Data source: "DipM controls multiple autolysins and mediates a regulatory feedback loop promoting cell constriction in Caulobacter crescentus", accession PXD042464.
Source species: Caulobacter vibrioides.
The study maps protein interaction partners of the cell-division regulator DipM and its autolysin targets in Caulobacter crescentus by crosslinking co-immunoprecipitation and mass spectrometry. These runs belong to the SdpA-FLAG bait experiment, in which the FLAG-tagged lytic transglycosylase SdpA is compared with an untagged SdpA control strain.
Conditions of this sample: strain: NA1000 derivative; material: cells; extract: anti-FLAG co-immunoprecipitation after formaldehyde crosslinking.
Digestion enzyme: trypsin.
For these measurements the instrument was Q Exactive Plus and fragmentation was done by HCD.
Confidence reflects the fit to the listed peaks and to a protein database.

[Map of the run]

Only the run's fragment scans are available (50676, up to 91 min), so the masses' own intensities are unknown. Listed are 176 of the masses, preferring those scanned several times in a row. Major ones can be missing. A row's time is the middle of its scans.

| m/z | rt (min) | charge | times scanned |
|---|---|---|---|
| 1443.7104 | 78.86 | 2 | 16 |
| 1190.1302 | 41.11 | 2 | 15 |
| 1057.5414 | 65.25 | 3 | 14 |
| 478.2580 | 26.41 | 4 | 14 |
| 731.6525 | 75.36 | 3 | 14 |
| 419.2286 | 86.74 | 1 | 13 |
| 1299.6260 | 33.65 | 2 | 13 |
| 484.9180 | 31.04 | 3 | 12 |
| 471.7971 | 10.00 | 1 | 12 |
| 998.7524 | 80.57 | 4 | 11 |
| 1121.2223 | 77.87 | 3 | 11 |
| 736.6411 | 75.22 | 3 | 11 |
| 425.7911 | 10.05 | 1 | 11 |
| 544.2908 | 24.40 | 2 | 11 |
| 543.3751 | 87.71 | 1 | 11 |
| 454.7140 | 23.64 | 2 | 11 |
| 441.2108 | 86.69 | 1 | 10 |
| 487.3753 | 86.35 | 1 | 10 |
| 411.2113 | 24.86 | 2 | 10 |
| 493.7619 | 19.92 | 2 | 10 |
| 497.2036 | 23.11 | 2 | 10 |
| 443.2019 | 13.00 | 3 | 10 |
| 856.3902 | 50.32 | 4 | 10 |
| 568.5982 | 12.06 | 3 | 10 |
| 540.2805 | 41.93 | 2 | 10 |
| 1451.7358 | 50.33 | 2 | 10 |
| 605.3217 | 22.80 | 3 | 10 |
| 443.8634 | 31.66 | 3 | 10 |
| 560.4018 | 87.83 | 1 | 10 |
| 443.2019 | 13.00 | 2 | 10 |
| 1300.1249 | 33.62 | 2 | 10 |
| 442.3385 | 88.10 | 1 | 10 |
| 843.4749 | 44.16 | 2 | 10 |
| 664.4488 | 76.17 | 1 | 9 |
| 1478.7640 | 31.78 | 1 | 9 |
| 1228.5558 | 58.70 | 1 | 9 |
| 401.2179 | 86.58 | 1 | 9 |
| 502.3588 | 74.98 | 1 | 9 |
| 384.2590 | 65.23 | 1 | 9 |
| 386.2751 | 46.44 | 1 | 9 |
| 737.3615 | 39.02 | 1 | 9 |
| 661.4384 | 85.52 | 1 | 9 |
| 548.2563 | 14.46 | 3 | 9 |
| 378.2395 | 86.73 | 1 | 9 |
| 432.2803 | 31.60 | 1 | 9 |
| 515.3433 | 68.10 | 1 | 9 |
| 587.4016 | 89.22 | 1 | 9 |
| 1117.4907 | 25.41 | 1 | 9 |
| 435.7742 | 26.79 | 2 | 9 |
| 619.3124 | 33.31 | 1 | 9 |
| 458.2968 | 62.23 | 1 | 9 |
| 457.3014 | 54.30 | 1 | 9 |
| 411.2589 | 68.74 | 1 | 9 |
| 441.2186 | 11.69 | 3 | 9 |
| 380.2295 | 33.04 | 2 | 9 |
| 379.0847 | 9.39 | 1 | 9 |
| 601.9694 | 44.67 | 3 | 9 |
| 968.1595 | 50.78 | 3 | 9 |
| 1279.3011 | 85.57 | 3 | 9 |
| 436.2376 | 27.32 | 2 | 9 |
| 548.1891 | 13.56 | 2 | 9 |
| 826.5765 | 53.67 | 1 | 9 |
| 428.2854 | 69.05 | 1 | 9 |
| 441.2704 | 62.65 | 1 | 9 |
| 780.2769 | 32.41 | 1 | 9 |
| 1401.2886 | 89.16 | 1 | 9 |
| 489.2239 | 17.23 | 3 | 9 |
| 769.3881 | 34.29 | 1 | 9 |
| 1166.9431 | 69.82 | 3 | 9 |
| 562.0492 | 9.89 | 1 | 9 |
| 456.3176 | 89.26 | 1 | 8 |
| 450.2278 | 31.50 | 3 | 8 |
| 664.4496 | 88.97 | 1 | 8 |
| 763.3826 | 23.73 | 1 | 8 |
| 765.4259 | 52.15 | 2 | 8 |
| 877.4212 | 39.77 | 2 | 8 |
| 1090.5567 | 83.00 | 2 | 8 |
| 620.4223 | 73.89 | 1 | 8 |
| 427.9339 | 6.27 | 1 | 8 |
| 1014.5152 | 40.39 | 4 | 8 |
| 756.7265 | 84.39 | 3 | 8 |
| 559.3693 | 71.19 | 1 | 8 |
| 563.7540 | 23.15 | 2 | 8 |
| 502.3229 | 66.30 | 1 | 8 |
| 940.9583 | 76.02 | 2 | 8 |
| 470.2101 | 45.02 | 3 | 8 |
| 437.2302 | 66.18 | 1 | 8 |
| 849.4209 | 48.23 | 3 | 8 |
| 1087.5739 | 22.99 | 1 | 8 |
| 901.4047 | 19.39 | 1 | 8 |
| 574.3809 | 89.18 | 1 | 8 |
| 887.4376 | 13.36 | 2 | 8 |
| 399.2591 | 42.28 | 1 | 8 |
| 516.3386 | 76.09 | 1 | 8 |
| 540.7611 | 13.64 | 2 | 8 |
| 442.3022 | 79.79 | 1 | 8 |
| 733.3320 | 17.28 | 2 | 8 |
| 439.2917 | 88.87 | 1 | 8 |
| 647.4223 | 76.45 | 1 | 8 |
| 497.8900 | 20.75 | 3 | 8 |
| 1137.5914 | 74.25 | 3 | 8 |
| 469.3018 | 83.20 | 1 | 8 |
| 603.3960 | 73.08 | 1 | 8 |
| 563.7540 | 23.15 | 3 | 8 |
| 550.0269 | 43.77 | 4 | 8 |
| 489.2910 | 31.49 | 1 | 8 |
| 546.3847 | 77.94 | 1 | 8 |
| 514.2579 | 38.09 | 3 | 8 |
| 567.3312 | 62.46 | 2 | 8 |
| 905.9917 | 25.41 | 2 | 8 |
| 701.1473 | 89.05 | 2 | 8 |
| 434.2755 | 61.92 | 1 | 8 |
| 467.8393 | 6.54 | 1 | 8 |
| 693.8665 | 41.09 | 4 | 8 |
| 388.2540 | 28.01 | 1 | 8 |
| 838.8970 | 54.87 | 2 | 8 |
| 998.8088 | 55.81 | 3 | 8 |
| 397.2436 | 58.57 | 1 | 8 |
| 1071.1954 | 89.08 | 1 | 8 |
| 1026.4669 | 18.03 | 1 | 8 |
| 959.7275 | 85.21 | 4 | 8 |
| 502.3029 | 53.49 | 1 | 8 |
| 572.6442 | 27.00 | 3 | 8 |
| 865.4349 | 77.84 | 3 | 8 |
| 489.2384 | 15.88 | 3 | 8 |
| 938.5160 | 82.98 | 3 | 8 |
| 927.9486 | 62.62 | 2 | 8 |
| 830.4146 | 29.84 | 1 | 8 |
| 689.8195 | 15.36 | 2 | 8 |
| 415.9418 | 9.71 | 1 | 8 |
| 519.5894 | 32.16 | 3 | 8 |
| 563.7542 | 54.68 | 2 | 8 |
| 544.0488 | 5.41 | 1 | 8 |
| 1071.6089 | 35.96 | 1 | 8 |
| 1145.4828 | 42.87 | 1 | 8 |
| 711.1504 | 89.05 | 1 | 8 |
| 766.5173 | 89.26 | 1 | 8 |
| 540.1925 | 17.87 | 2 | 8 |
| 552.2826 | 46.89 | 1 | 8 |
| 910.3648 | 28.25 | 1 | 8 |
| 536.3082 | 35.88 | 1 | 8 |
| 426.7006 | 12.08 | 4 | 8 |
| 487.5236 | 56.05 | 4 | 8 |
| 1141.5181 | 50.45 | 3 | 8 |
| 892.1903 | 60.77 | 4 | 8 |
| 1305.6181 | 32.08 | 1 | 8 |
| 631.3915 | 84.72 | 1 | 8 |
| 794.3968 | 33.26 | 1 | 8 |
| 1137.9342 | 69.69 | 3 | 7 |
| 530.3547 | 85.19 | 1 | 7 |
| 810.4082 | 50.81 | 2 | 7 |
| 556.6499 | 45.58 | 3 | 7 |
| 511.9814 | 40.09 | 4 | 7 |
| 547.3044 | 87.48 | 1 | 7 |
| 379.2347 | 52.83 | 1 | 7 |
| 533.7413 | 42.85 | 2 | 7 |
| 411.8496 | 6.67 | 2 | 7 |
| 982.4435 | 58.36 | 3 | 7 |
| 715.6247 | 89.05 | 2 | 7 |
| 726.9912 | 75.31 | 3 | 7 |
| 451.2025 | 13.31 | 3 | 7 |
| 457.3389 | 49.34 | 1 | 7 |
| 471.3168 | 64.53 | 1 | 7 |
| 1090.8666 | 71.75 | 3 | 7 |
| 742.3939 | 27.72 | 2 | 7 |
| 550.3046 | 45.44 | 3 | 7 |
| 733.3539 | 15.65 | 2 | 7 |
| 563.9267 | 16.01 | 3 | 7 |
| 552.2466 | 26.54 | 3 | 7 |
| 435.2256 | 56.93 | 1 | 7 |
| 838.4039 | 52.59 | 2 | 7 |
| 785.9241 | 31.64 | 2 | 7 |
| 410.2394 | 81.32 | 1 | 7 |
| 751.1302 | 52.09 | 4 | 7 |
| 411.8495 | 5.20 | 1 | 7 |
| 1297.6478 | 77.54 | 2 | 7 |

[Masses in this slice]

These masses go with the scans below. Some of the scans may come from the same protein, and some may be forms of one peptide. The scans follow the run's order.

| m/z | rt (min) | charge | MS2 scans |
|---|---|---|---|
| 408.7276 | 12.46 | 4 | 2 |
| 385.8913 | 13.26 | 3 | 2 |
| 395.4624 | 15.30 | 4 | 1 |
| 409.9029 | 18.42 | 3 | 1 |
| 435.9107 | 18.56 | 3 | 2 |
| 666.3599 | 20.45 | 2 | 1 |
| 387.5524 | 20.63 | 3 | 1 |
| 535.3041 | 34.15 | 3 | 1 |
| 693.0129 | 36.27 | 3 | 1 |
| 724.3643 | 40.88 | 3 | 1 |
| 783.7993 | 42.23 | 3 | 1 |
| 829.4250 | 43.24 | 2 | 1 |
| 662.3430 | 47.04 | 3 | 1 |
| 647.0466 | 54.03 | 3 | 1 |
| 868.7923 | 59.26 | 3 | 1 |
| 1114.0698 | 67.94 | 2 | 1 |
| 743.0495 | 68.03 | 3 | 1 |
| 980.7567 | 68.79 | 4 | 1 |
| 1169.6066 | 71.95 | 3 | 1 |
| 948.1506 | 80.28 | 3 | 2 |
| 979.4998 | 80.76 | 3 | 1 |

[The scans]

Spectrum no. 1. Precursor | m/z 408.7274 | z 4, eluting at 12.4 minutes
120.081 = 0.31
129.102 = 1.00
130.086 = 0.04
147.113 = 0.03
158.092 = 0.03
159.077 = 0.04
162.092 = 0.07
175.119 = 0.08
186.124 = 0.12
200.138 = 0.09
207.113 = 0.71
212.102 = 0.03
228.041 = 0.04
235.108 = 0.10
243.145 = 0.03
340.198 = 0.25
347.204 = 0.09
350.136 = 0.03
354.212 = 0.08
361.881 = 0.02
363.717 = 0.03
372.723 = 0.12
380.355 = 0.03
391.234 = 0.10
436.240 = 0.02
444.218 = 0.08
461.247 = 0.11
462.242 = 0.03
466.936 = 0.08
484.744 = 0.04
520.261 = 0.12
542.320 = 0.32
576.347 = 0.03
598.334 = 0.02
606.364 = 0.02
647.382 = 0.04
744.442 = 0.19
Ion assignments: 147.113 y_1+ +K | 391.234 y_3+ +PF | 576.347 y_5+ +GK | 647.382 y_6+ +A | 744.442 y_7+ +P | 372.723 y_7++ | 542.320 y_11++ | 361.881 y_11+++ | 606.364 y_12++ +K | 235.108 b_2+ +SF | 350.136 b_3+ +D | 129.102 y_1-H2O+ | 130.086 y_1-NH3+ | 484.744 b_10-NH3++ | 520.261 b_11-NH3++ | 207.113 a_2+ | 186.124 int. GK | 200.138 int. AK | 212.102 int. PGG | 243.145 int. GGK | 340.198 int. KPGG | 354.212 int. AKPG | 598.334 int. PAGKPF | 120.081 immonium F
Sequence: SFDAKPGGKPAGKPFK [99%]

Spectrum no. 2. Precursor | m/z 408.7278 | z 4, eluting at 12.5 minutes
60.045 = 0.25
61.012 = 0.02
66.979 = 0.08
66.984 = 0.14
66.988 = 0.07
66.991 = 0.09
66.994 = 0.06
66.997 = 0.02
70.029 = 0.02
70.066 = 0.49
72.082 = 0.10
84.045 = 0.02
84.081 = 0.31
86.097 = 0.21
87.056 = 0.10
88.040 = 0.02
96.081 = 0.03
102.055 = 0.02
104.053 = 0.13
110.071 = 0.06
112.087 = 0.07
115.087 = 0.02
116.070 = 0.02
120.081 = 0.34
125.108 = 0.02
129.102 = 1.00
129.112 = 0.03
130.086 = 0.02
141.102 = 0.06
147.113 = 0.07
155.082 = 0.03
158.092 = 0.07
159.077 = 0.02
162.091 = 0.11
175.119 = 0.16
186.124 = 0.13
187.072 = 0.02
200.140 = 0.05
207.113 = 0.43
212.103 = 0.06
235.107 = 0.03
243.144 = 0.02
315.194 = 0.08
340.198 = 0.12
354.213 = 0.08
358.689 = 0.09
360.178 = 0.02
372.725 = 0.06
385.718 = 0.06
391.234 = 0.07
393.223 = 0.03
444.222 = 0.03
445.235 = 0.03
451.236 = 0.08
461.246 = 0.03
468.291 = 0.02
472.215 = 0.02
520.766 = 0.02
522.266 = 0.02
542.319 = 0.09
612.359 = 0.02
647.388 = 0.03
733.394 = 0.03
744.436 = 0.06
The same precursor as scan 1 and at about the same time. Shared peaks include that scan's b_2+, y_1+, y_3+, y_6+, y_7+, y_7++ and y_11++.
Ion assignments: 147.113 y_1+ +K | 391.234 y_3+ +PF | 647.388 y_6+ +AGK | 744.436 y_7+ +P | 372.725 y_7++ | 542.319 y_11++ | 235.107 b_2+ +SF | 129.102 y_1-H2O+ | 130.086 y_1-NH3+ | 60.045 a_1+ | 207.113 a_2+ | 212.103 int. PGG | 243.144 int. GGK | 340.198 int. KPGG | 354.213 int. AKPG | 70.066 immonium P | 84.081 immonium K-NH3 | 88.040 immonium D | 120.081 immonium F
Sequence: SFDAKPGGKPAGKPFK [90%]

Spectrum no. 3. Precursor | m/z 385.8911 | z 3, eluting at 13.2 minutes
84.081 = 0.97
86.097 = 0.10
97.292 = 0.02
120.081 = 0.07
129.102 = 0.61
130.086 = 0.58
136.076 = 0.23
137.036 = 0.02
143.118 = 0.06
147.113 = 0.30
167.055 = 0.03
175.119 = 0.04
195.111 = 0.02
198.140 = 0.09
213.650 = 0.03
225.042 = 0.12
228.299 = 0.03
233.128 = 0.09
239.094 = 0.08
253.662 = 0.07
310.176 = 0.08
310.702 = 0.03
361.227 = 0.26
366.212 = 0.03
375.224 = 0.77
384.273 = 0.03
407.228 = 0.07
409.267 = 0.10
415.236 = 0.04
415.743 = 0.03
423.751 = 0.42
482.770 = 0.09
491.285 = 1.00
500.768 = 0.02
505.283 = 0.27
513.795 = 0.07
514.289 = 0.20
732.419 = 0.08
Ion assignments: 147.113 y_1+ +K | 310.176 y_2+ +Y | 407.228 y_3+ +P | 213.650 b_3++ +RIR | 310.702 b_5++ +PP | 375.224 b_6++ +E | 423.751 b_7++ +P | 505.283 b_8++ +Y | 129.102 y_1-H2O+ | 130.086 y_1-NH3+ | 409.267 b_3-NH3+ | 253.662 b_4-NH3++ | 732.419 b_6-NH3+ | 415.236 b_7-NH3++ | 195.111 int. PP | 84.081 immonium K-NH3 | 86.097 immonium L/I | 136.076 immonium Y
Sequence: RIRPPEPYK [99%]

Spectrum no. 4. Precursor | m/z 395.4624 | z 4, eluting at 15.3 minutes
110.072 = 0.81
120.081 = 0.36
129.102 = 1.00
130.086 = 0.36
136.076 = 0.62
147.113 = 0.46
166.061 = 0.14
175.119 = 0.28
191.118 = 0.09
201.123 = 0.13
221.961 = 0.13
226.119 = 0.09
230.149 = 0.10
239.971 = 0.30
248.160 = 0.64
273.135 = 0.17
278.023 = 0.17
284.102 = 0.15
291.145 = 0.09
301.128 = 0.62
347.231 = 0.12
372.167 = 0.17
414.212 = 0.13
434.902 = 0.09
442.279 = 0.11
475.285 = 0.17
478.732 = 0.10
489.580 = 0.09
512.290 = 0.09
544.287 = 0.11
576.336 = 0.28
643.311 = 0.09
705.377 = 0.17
Ion assignments: 147.113 y_1+ +K | 248.160 y_2+ +T | 347.231 y_3+ +V | 475.285 y_5+ +GA | 576.336 y_6+ +T | 705.377 y_7+ +E | 434.902 y_12+++ | 414.212 b_3+ +LYH | 129.102 y_1-H2O+ | 130.086 y_1-NH3+ | 230.149 y_2-H2O+ | 201.123 y_4-NH3++ | 273.135 int. YH-CO | 301.128 int. YH | 372.167 int. YHA | 110.072 immonium H | 120.081 immonium F | 136.076 immonium Y
Sequence: LYHAFNKETGAVTK [99%]

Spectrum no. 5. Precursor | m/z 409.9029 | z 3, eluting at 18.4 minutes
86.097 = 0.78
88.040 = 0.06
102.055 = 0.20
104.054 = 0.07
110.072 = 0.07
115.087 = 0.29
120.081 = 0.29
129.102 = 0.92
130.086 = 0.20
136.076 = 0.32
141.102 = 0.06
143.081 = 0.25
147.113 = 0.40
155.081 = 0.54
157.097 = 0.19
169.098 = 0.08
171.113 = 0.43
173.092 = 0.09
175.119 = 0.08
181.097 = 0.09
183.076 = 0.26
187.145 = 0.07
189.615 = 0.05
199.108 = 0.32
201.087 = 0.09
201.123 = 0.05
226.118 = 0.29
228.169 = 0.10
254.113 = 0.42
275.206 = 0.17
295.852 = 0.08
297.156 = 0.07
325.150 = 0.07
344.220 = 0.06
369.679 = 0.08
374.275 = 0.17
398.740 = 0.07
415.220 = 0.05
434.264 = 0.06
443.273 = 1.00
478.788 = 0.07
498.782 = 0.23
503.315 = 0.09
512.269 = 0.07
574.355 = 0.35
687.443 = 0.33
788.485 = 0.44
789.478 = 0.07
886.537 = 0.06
Ion assignments: 147.113 y_1+ +K | 275.206 y_2+ +K | 374.275 y_3+ +V | 503.315 y_4+ +E | 574.355 y_5+ +A | 687.443 y_6+ +L | 344.220 y_6++ | 788.485 y_7+ +T | 443.273 y_8++ +P | 478.788 y_9++ +A | 201.087 b_2+ +EA | 129.102 y_1-H2O+ | 130.086 y_1-NH3+ | 434.264 y_8-H2O++ | 183.076 b_2-H2O+ | 254.113 b_3-H2O+ | 325.150 b_4-H2O+ | 102.055 a_1+ | 173.092 a_2+ | 115.087 int. AA-CO | 141.102 int. AP-CO | 143.081 int. AA | 169.098 int. AP | 171.113 int. PT-CO | 181.097 int. PT-H2O | 199.108 int. PT | 228.169 int. VK | 415.220 int. TLAE | 512.269 int. PTLAE | 86.097 immonium L/I
Sequence: EAAAPTLAEVKK [99%]

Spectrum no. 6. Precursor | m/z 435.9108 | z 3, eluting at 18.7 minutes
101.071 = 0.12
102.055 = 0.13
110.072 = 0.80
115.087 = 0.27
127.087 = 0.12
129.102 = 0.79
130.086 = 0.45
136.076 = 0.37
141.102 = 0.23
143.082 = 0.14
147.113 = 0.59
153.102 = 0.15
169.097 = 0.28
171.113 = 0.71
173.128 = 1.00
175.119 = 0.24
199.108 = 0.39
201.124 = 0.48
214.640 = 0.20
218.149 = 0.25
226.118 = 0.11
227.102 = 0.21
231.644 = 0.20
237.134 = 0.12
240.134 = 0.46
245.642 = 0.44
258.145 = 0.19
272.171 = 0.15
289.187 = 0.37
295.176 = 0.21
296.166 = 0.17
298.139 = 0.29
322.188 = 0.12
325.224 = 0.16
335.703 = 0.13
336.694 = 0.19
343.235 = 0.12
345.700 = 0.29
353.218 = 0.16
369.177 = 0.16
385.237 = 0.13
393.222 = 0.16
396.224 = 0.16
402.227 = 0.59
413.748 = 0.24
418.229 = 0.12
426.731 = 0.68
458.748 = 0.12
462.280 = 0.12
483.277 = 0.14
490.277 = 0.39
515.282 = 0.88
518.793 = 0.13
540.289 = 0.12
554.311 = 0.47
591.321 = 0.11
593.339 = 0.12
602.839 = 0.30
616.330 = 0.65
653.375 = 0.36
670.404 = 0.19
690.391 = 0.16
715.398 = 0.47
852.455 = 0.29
Ion assignments: 147.113 y_1+ +K | 218.149 y_2+ +A | 289.187 y_3+ +A | 418.229 y_4+ +E | 515.282 y_5+ +P | 258.145 y_5++ | 616.330 y_6+ +T | 715.398 y_7+ +V | 852.455 y_8+ +H | 426.731 y_8++ | 483.277 y_9++ +I | 518.793 y_10++ +A | 554.311 y_11++ +A | 602.839 y_12++ +P | 402.227 y_12+++ | 199.108 b_2+ +TP | 591.321 b_6+ | 296.166 b_6++ | 690.391 b_7+ +V | 345.700 b_7++ | 396.224 b_8++ +T | 129.102 y_1-H2O+ | 130.086 y_1-NH3+ | 201.124 y_2-NH3+ | 336.694 b_7-H2O++ | 171.113 a_2+ | 115.087 int. AA-CO | 141.102 int. PA-CO | 143.082 int. AA | 169.097 int. PA | 227.102 int. PE | 237.134 int. HV | 240.134 int. PAA | 298.139 int. PEA | 322.188 int. AIH | 353.218 int. PAAI | 369.177 int. PEAA | 393.222 int. AAIH | 490.277 int. PAAIH | 102.055 immonium E | 110.072 immonium H
Sequence: TPAAIHVTPEAAK [99%]

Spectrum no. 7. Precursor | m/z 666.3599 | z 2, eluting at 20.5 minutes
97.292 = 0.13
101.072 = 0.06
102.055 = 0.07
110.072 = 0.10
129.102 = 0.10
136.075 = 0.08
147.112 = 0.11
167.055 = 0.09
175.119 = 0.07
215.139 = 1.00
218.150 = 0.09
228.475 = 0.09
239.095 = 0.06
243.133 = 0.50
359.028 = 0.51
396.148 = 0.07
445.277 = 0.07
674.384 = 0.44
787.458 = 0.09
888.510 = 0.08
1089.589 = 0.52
Ion assignments: 147.112 y_1+ +K | 218.150 y_2+ +A | 445.277 y_4+ +QV | 674.384 y_6+ +TQ | 787.458 y_7+ +I | 888.510 y_8+ +T | 1089.589 y_11+ +GGS | 243.133 b_2+ +LE | 129.102 y_1-H2O+ | 215.139 a_2+ | 101.072 immonium Q | 102.055 immonium E
Sequence: LEGGSTITQQVAK [99%]

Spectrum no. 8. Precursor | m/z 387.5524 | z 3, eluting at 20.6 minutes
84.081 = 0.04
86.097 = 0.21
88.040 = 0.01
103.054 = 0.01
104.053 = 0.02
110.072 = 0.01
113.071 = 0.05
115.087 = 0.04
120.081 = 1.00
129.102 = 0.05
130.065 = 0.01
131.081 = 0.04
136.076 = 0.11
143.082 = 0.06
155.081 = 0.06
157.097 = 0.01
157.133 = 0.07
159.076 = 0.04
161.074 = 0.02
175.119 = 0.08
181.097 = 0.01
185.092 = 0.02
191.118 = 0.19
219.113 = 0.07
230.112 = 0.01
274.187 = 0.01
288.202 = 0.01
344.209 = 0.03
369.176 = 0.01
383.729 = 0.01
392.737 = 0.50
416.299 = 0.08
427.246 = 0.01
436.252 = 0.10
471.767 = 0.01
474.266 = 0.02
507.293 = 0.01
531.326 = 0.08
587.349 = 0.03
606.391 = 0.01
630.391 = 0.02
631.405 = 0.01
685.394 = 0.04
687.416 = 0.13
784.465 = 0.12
Ion assignments: 175.119 y_1+ +R | 288.202 y_2+ +L | 416.299 y_3+ +K | 531.326 y_4+ +D | 630.391 y_5+ +V | 687.416 y_6+ +G | 344.209 y_6++ | 784.465 y_7+ +P | 392.737 y_7++ | 436.252 y_8++ +S | 471.767 y_9++ +A | 507.293 y_10++ +A | 219.113 b_2+ +FA | 383.729 y_7-H2O++ | 427.246 y_8-H2O++ | 191.118 a_2+ | 115.087 int. AA-CO | 129.102 int. GV-CO | 131.081 int. AS-CO | 143.082 int. AA | 155.081 int. PG | 157.097 int. GV | 159.076 int. AS | 185.092 int. SP | 230.112 int. AAS | 369.176 int. PGVD | 84.081 immonium K-NH3 | 86.097 immonium L/I | 88.040 immonium D | 120.081 immonium F
Sequence: FAASPGVDKLR [99%]

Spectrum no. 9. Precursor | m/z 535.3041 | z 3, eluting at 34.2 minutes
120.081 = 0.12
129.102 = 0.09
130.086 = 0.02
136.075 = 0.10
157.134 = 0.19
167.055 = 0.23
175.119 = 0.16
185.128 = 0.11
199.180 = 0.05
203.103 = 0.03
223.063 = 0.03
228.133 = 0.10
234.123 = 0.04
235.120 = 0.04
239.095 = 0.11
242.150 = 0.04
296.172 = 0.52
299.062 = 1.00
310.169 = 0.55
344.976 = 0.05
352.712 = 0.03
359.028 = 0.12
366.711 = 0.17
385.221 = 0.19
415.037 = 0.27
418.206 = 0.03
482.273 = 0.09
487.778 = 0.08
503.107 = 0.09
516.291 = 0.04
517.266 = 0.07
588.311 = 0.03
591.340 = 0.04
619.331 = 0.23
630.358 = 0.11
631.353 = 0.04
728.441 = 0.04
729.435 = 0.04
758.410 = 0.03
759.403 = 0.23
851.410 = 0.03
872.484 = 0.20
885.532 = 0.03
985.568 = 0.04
Ion assignments: 175.119 y_1+ +R | 418.206 y_3+ +QD | 630.358 y_5+ +LV | 759.403 y_6+ +E | 872.484 y_7+ +I | 985.568 y_8+ +L | 385.221 b_3+ +RVE | 482.273 b_4+ +P | 619.331 b_5+ +H | 310.169 b_5++ | 366.711 b_6++ +L | 487.778 b_8++ +IE | 120.081 b_2-NH3++ | 591.340 a_5+
Sequence: RVEPHLIELVQDR [99%]

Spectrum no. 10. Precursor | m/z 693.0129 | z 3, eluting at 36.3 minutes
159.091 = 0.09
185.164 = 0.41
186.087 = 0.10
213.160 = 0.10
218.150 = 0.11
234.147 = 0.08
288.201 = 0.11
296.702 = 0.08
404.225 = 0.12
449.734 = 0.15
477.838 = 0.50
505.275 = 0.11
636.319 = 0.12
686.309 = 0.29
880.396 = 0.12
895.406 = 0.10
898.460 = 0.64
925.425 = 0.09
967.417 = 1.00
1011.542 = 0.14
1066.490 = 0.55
Ion assignments: 218.150 y_2+ +AK | 404.225 y_3+ +W | 505.275 y_4+ +T | 636.319 y_5+ +M | 967.417 y_8+ +SED | 1066.490 y_9+ +V | 213.160 b_2+ +LV | 898.460 b_9+ | 449.734 b_9++ | 1011.542 b_10+ +I | 185.164 a_2+ | 186.087 int. GQ | 159.091 immonium W
Sequence: LVKGEGEGQIVSEDMTWAK [99%]

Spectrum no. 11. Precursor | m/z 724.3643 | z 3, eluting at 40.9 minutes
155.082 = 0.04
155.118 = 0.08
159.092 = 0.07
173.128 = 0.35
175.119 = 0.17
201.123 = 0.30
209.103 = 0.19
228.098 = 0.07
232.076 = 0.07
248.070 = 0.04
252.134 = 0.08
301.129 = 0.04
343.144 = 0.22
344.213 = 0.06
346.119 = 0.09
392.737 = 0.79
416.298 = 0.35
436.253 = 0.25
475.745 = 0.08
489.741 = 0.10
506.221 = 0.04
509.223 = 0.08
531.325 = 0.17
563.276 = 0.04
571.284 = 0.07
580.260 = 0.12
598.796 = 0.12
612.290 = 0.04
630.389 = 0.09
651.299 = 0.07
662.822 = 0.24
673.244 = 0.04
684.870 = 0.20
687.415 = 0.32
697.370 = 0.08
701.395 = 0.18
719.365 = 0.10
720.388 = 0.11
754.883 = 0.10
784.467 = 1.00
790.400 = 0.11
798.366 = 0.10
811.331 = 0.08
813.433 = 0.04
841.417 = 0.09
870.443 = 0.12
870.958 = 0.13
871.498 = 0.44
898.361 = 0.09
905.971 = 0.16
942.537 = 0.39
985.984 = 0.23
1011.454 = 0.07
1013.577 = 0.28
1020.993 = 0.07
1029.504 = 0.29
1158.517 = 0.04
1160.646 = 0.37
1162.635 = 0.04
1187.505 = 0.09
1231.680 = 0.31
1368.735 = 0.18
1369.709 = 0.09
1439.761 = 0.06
Against scan 8, the neutral mass is about 1010.44 Da heavier. Recurring here: that scan's y_3+, y_4+, y_5+, y_6+, y_6++, y_7+, y_7++ and y_8++.
Ion assignments: 175.119 y_1+ +R | 416.298 y_3+ +KL | 531.325 y_4+ +D | 630.389 y_5+ +V | 687.415 y_6+ +G | 344.213 y_6++ | 784.467 y_7+ +P | 392.737 y_7++ | 871.498 y_8+ +S | 436.253 y_8++ | 942.537 y_9+ +A | 1013.577 y_10+ +A | 1160.646 y_11+ +F | 1231.680 y_12+ +A | 1368.735 y_13+ +H | 684.870 y_13++ | 1439.761 y_14+ +A | 720.388 y_14++ | 813.433 y_15++ +W | 870.443 y_16++ +N | 905.971 y_17++ +A | 985.984 y_18++ +C[Carbamidomethyl] | 1029.504 y_19++ +S | 201.123 b_2+ +LS | 1011.454 b_9+ | 506.221 b_9++ | 1158.517 b_10+ +F | 1020.993 y_19-NH3++ | 343.144 b_3-H2O+ | 173.128 a_2+ | 155.082 int. PG | 209.103 int. AH | 232.076 int. C[Carbamidomethyl]A | 248.070 int. SC[Carbamidomethyl] | 301.129 int. NW | 346.119 int. C[Carbamidomethyl]AN | 509.223 int. NWAH | 159.092 immonium W
Sequence: LSC[Carbamidomethyl]ANWAHAFAASPGVDKLR [99%]

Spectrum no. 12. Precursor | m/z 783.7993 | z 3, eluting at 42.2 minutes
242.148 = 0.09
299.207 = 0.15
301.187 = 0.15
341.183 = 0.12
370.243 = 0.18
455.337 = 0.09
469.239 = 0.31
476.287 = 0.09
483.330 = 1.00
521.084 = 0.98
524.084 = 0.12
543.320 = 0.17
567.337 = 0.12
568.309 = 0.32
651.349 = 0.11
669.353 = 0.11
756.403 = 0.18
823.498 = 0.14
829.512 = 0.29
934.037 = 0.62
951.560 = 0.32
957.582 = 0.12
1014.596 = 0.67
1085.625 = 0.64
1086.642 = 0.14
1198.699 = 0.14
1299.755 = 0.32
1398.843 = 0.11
Ion assignments: 301.187 y_3+ +GPK | 829.512 y_8+ | 957.582 y_9+ +Q | 1014.596 y_10+ +G | 1085.625 y_11+ +A | 543.320 y_11++ | 1198.699 y_12+ +L | 1299.755 y_13+ +T | 1398.843 y_14+ +V | 934.037 y_19++ | 299.207 b_3+ +KAV | 370.243 b_4+ +A | 483.330 b_5+ +I | 823.498 b_9+ | 951.560 b_10+ +Q | 476.287 b_10++ | 567.337 b_12-H2O++ | 455.337 a_5+ | 242.148 int. AVA | 341.183 int. PSGV | 469.239 int. PSGVQ | 568.309 int. PSGVQV
Sequence: KAVAIPSGVQVTLAGQTVTVKGPK [99%]

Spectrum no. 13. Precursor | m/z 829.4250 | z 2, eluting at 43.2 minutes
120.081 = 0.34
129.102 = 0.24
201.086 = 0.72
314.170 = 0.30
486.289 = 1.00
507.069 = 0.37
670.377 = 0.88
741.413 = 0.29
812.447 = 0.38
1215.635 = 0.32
Ion assignments: 486.289 y_4+ | 670.377 y_6+ +PS | 741.413 y_7+ +A | 812.447 y_8+ +A | 1215.635 y_12+ | 201.086 b_2+ +EA | 314.170 b_3+ +L | 129.102 y_1-H2O+ | 120.081 immonium F
Sequence: EALEAFNAAAPSPLEK [90%]

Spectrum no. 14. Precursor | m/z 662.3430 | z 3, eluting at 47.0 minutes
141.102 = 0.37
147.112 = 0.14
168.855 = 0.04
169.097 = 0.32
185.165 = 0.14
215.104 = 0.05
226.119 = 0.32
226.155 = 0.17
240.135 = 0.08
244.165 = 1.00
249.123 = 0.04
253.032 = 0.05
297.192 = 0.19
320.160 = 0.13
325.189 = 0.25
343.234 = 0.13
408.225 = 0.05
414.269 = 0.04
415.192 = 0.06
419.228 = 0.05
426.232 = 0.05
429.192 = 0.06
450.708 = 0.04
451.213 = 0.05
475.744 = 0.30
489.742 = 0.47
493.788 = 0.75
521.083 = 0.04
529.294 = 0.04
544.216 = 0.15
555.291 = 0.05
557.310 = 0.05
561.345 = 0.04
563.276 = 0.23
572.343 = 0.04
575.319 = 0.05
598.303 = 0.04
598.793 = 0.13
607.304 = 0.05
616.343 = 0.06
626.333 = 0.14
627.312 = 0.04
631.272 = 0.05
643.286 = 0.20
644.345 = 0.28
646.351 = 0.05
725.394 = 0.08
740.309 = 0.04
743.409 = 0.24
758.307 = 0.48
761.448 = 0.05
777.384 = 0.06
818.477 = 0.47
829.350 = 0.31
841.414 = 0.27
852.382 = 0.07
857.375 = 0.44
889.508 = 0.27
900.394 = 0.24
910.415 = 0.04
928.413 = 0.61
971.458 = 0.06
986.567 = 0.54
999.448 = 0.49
Ion assignments: 147.112 y_1+ +K | 244.165 y_2+ +P | 343.234 y_3+ +V | 414.269 y_4+ +A | 561.345 y_5+ +F | 761.448 y_7+ +VT | 818.477 y_8+ +G | 889.508 y_9+ +A | 986.567 y_10+ +P | 493.788 y_10++ | 429.192 b_4+ | 544.216 b_5+ +D | 643.286 b_6+ +V | 758.307 b_7+ +D | 857.375 b_8+ +V | 928.413 b_9+ +A | 999.448 b_10+ +A | 226.155 y_2-H2O+ | 740.309 b_7-H2O+ | 910.415 b_9-H2O+ | 777.384 b_16-H2O++ | 971.458 a_10+ | 141.102 int. AP-CO | 169.097 int. AP | 215.104 int. DV | 226.119 int. PAG | 240.135 int. AAP | 249.123 int. TF | 320.160 int. TFA | 325.189 int. PAGV | 419.228 int. VTFA | 426.232 int. PAGVT
Sequence: GFSHDVDVAAPAGVTFAVPK [99%]

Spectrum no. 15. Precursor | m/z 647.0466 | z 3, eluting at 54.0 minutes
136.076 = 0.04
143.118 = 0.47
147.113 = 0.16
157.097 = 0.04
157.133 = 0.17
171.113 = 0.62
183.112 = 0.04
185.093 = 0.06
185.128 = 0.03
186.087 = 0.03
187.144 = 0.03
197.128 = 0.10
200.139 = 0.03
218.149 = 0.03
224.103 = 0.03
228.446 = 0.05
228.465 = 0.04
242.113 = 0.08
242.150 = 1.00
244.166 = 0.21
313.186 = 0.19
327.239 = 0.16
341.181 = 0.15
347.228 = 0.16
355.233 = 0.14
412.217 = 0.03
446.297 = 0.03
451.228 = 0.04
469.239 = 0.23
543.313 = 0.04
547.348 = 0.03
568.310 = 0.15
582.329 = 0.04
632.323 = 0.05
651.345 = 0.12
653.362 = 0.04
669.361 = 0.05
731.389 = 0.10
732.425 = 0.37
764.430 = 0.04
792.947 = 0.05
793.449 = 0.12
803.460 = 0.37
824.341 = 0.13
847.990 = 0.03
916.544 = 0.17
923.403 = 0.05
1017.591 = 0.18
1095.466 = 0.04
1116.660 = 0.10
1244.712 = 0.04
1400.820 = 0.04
Ion assignments: 147.113 y_1+ +K | 347.228 y_3+ +TV | 446.297 y_4+ +V | 547.348 y_5+ +T | 732.425 y_7+ +GQ | 803.460 y_8+ +A | 916.544 y_9+ +L | 1017.591 y_10+ +T | 1116.660 y_11+ +V | 1244.712 y_12+ +Q | 1400.820 y_14+ +GV | 792.947 y_16++ +PS | 171.113 b_2+ +AV | 242.150 b_3+ +A | 355.233 b_4+ +I | 143.118 a_2+ | 327.239 a_4+ | 157.097 int. GV | 157.133 int. AI-CO | 185.093 int. PS | 185.128 int. AI | 186.087 int. GQ | 224.103 int. PSG-H2O | 242.113 int. PSG | 341.181 int. PSGV | 469.239 int. PSGVQ | 568.310 int. PSGVQV
Sequence: AVAIPSGVQVTLAGQTVTVK [99%]

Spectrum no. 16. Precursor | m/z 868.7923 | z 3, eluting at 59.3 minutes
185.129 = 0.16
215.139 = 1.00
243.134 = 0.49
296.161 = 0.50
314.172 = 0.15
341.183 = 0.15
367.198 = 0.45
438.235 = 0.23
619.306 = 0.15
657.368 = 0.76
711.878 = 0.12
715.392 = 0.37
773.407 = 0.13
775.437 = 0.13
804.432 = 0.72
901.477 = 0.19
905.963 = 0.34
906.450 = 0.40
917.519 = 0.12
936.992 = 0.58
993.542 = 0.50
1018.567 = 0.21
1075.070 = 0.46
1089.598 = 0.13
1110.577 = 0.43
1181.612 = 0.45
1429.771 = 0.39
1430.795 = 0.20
Ion assignments: 657.368 y_6+ | 804.432 y_7+ +F | 917.519 y_8+ +I | 1018.567 y_9+ +T | 1089.598 y_10+ +A | 1429.771 y_13+ +PDK | 715.392 y_13++ | 901.477 y_17++ | 936.992 y_18++ +A | 993.542 y_19++ +I | 1075.070 y_20++ +Y | 1110.577 y_21++ +A | 1181.612 y_23++ +AA | 243.134 b_2+ +EI | 314.172 b_3+ +A | 619.306 b_6+ +AAY | 296.161 b_3-H2O+ | 367.198 b_4-H2O+ | 438.235 b_5-H2O+ | 215.139 a_2+ | 185.129 int. IA | 341.183 int. PDK
Sequence: EIAAAYIASGLDPDKATIFPQSAVR [99%]

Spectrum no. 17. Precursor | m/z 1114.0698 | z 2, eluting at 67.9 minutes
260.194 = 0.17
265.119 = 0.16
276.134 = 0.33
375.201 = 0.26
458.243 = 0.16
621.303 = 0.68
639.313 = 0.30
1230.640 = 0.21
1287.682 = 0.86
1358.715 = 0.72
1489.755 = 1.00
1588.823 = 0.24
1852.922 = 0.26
Ion assignments: 260.194 y_2+ +LK | 1230.640 y_12+ | 1287.682 y_13+ +G | 1358.715 y_14+ +A | 1489.755 y_15+ +M | 1588.823 y_16+ +V | 1852.922 y_18+ +TY | 276.134 b_3+ +AGF | 375.201 b_4+ +V | 639.313 b_6+ +TY | 458.243 b_5-H2O+ | 621.303 b_6-H2O+ | 265.119 int. TY
Sequence: AGFVTYVMAGDPDAATTLSVLK [90%]

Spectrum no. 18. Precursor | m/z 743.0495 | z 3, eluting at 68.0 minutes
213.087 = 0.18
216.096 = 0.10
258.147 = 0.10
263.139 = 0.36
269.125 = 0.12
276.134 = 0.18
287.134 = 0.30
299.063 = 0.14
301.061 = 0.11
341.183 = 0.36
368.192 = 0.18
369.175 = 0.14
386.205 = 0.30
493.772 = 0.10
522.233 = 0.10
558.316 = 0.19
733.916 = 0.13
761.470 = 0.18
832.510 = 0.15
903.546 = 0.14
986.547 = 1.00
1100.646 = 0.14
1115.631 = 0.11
Ion assignments: 761.470 y_7+ | 832.510 y_8+ +A | 903.546 y_9+ +A | 1115.631 y_11+ +PD | 558.316 y_11++ | 276.134 b_3+ +AGF
Sequence: AGFVTYVMAGDPDAATTLSVLK [60%]

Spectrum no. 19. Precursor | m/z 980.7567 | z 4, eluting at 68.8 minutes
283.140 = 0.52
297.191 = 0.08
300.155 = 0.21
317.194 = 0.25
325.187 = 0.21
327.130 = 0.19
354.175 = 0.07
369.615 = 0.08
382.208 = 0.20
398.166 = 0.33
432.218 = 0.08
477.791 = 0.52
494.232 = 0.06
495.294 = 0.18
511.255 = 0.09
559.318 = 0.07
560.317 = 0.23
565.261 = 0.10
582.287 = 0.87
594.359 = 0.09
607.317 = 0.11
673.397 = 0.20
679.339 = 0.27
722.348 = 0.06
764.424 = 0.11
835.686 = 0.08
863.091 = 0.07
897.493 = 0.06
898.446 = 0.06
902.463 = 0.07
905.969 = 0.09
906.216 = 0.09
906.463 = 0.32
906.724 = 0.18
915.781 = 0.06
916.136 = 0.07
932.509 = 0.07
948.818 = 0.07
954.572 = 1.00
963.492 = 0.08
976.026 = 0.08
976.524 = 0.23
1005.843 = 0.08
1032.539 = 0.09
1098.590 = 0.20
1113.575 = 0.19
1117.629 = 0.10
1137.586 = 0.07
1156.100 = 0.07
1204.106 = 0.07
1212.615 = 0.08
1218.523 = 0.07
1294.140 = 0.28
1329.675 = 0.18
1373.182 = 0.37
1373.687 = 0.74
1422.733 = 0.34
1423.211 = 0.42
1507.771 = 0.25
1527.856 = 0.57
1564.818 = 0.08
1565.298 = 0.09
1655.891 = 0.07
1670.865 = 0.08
Ion assignments: 317.194 y_3+ +AAR | 432.218 y_4+ +D | 560.317 y_5+ +K | 673.397 y_6+ +I | 954.572 y_9+ +PAL | 477.791 y_9++ | 1117.629 y_10+ +Y | 559.318 y_10++ | 1527.856 y_14+ | 764.424 y_14++ | 1655.891 y_15+ +Q | 932.509 y_17++ +AH | 976.026 y_18++ +S | 1212.615 y_22++ | 1294.140 y_23++ +Y | 863.091 y_23+++ | 1329.675 y_24++ +A | 1373.182 y_25++ +S | 915.781 y_25+++ | 1422.733 y_26++ +V | 948.818 y_26+++ | 1507.771 y_28++ +GI | 1113.575 y_31+++ +PNI | 905.969 y_34++++ +PNA | 300.155 b_3+ +ALD | 511.255 b_5+ +PN | 582.287 b_6+ +A | 679.339 b_7+ +P | 906.463 b_9+ +NI | 963.492 b_10+ +G | 1204.106 y_22-NH3++ | 494.232 b_5-NH3+ | 565.261 b_6-NH3+ | 283.140 int. PNA | 325.187 int. PNI | 327.130 int. DPN | 382.208 int. PNIG | 398.166 int. DPNA | 495.294 int. PNIGI | 594.359 int. PNIGIV | 607.317 int. PNAPNI | 906.216 y_34++++ isotope | 1373.687 y_25++ isotope
Sequence: ALDPNAPNIGIVSAYNDMLSAHQPLEAYPALIKDAAR [99%]

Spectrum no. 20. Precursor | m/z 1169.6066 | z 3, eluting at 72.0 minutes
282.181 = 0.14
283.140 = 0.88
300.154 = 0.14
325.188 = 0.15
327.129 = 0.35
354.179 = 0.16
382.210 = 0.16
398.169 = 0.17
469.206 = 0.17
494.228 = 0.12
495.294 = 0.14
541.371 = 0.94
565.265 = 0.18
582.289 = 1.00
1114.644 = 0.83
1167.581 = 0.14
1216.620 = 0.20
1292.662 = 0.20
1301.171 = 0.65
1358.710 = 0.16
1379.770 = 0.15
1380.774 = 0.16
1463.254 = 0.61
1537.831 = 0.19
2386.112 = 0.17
Against scan 19, the neutral mass is about 413.20 Da lighter. The peaks in common include that scan's b_3+ and b_6+. Moved by the same mass, divided by the ion's charge: that scan's y_9+ to 541.371 (y_5+ here), y_14+ to 1114.644 (y_10+ here), y_28++ to 1301.171 (y_24++ here).
Ion assignments: 541.371 y_5+ | 1114.644 y_10+ | 1379.770 y_12+ +HQ | 1537.831 y_14+ +SA | 1301.171 y_24++ | 1463.254 y_27++ +PNI | 300.154 b_3+ +ALD | 582.289 b_6+ +PNA | 1292.662 y_24-NH3++ | 494.228 b_5-NH3+ | 565.265 b_6-NH3+ | 282.181 int. PAL | 283.140 int. PNA | 325.188 int. PNI | 327.129 int. DPN | 382.210 int. PNIG | 398.169 int. DPNA | 495.294 int. PNIGI | 1380.774 y_12+ isotope
Sequence: ALDPNAPNIGIVSAYNDMLSAHQPLEAYPALIK [60%]

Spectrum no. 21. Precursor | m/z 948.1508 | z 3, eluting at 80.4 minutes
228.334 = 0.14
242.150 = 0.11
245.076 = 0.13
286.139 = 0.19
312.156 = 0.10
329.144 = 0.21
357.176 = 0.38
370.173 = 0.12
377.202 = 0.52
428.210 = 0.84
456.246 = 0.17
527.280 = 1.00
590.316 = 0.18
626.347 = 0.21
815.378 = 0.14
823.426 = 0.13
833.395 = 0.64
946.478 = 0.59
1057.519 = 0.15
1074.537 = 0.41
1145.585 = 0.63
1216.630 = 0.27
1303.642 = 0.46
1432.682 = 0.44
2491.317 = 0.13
Ion assignments: 377.202 y_3+ +TEK | 590.316 y_5+ +NV | 833.395 y_7+ +NE | 946.478 y_8+ +L | 1074.537 y_9+ +Q | 1145.585 y_10+ +A | 1303.642 y_12+ +SA | 1432.682 y_13+ +E | 286.139 b_3+ +VAD | 357.176 b_4+ +A | 428.210 b_5+ +A | 527.280 b_6+ +V | 626.347 b_7+ +V | 815.378 y_7-H2O+ | 1057.519 y_9-NH3+ | 823.426 b_10-H2O+ | 242.150 int. QL | 245.076 int. DE | 329.144 int. ADAA
Sequence: VADAAVVGSALVDEIESAAQLNENVTEK [99%]

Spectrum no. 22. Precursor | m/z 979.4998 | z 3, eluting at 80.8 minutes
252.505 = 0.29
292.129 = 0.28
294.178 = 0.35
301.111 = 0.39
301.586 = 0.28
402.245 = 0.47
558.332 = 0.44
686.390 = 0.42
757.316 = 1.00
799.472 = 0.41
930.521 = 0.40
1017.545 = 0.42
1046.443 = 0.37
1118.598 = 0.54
Ion assignments: 402.245 y_3+ +VQR | 558.332 y_5+ +GV | 686.390 y_6+ +Q | 799.472 y_7+ +L | 930.521 y_8+ +M | 1017.545 y_9+ +S | 1118.598 y_10+ +T | 1046.443 b_10+ | 292.129 int. YQ
Sequence: FAAPGEQVMDPITAYQVTSMLQGVVQR [90%]

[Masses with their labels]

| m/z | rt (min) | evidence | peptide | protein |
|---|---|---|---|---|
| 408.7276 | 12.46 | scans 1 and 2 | SFDAKPGGKPAGKPFK | DEAD-box RNA helicase-like protein (A0A0H3C896) |
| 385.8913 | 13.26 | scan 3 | RIRPPEPYK | rplF |
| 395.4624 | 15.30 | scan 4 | LYHAFNKETGAVTK | Ribonucleoside-diphosphate reductase subunit beta (A0A0H3C4U9) |
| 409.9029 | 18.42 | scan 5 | EAAAPTLAEVKK | trpS |
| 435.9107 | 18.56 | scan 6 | TPAAIHVTPEAAK | edd |
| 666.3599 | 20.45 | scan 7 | LEGGSTITQQVAK | pbpY |
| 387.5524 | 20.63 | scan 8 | FAASPGVDKLR | edd |
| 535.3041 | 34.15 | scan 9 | RVEPHLIELVQDR | pbpY |
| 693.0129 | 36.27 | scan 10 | LVKGEGEGQIVSEDMTWAK | pbpY |
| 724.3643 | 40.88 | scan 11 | LSC[Carbamidomethyl]ANWAHAFAASPGVDKLR | edd |
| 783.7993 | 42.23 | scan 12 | KAVAIPSGVQVTLAGQTVTVKGPK | rplF |
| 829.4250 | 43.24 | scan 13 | EALEAFNAAAPSPLEK | 3-deoxy-manno-octulosonate cytidylyltransferase (A0A0H3CB80) |
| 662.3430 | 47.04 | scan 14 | GFSHDVDVAAPAGVTFAVPK | rplF |
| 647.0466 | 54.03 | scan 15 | AVAIPSGVQVTLAGQTVTVK | rplF |
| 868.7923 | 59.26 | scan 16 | EIAAAYIASGLDPDKATIFPQSAVR | trpS |
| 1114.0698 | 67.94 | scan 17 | AGFVTYVMAGDPDAATTLSVLK | trpA |
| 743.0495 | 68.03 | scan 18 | AGFVTYVMAGDPDAATTLSVLK (uncertain) | trpA, if the peptide is right |
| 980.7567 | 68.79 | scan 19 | ALDPNAPNIGIVSAYNDMLSAHQPLEAYPALIKDAAR | edd |
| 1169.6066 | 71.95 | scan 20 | ALDPNAPNIGIVSAYNDMLSAHQPLEAYPALIK (uncertain) | edd, if the peptide is right |
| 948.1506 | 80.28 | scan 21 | VADAAVVGSALVDEIESAAQLNENVTEK | trpA |
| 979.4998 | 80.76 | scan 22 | FAAPGEQVMDPITAYQVTSMLQGVVQR | pbpY |

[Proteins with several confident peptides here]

- Scans 3, 12, 14 and 15: 4 peptides of Large ribosomal subunit protein uL6 (rplF, B8H4E9). These scans cover residues 7-30, 108-127 and 150-158 of its 177 residues.
- Scans 5 and 16: 2 peptides of Tryptophan--tRNA ligase (trpS, Q9AC05). These scans cover residues 71-95 and 326-337 of its 344 residues.
- Scans 6, 8, 11 and 19: 4 peptides of Phosphogluconate dehydratase (edd, A0A0H3CB86). These scans cover residues 42-98 and 521-533 of its 602 residues. Scan 20 may belong here too.
- Scans 7, 9, 10 and 22: 4 peptides of Penicillin-binding protein 1A (pbpY, A0A0H3C958). These scans cover residues 124-136, 370-388, 576-588 and 616-642 of its 789 residues.
- Scans 17 and 21: 2 peptides of Tryptophan synthase alpha chain (trpA, B8H661). These scans cover residues 19-40 and 228-255 of its 275 residues. Scan 18 may belong here too.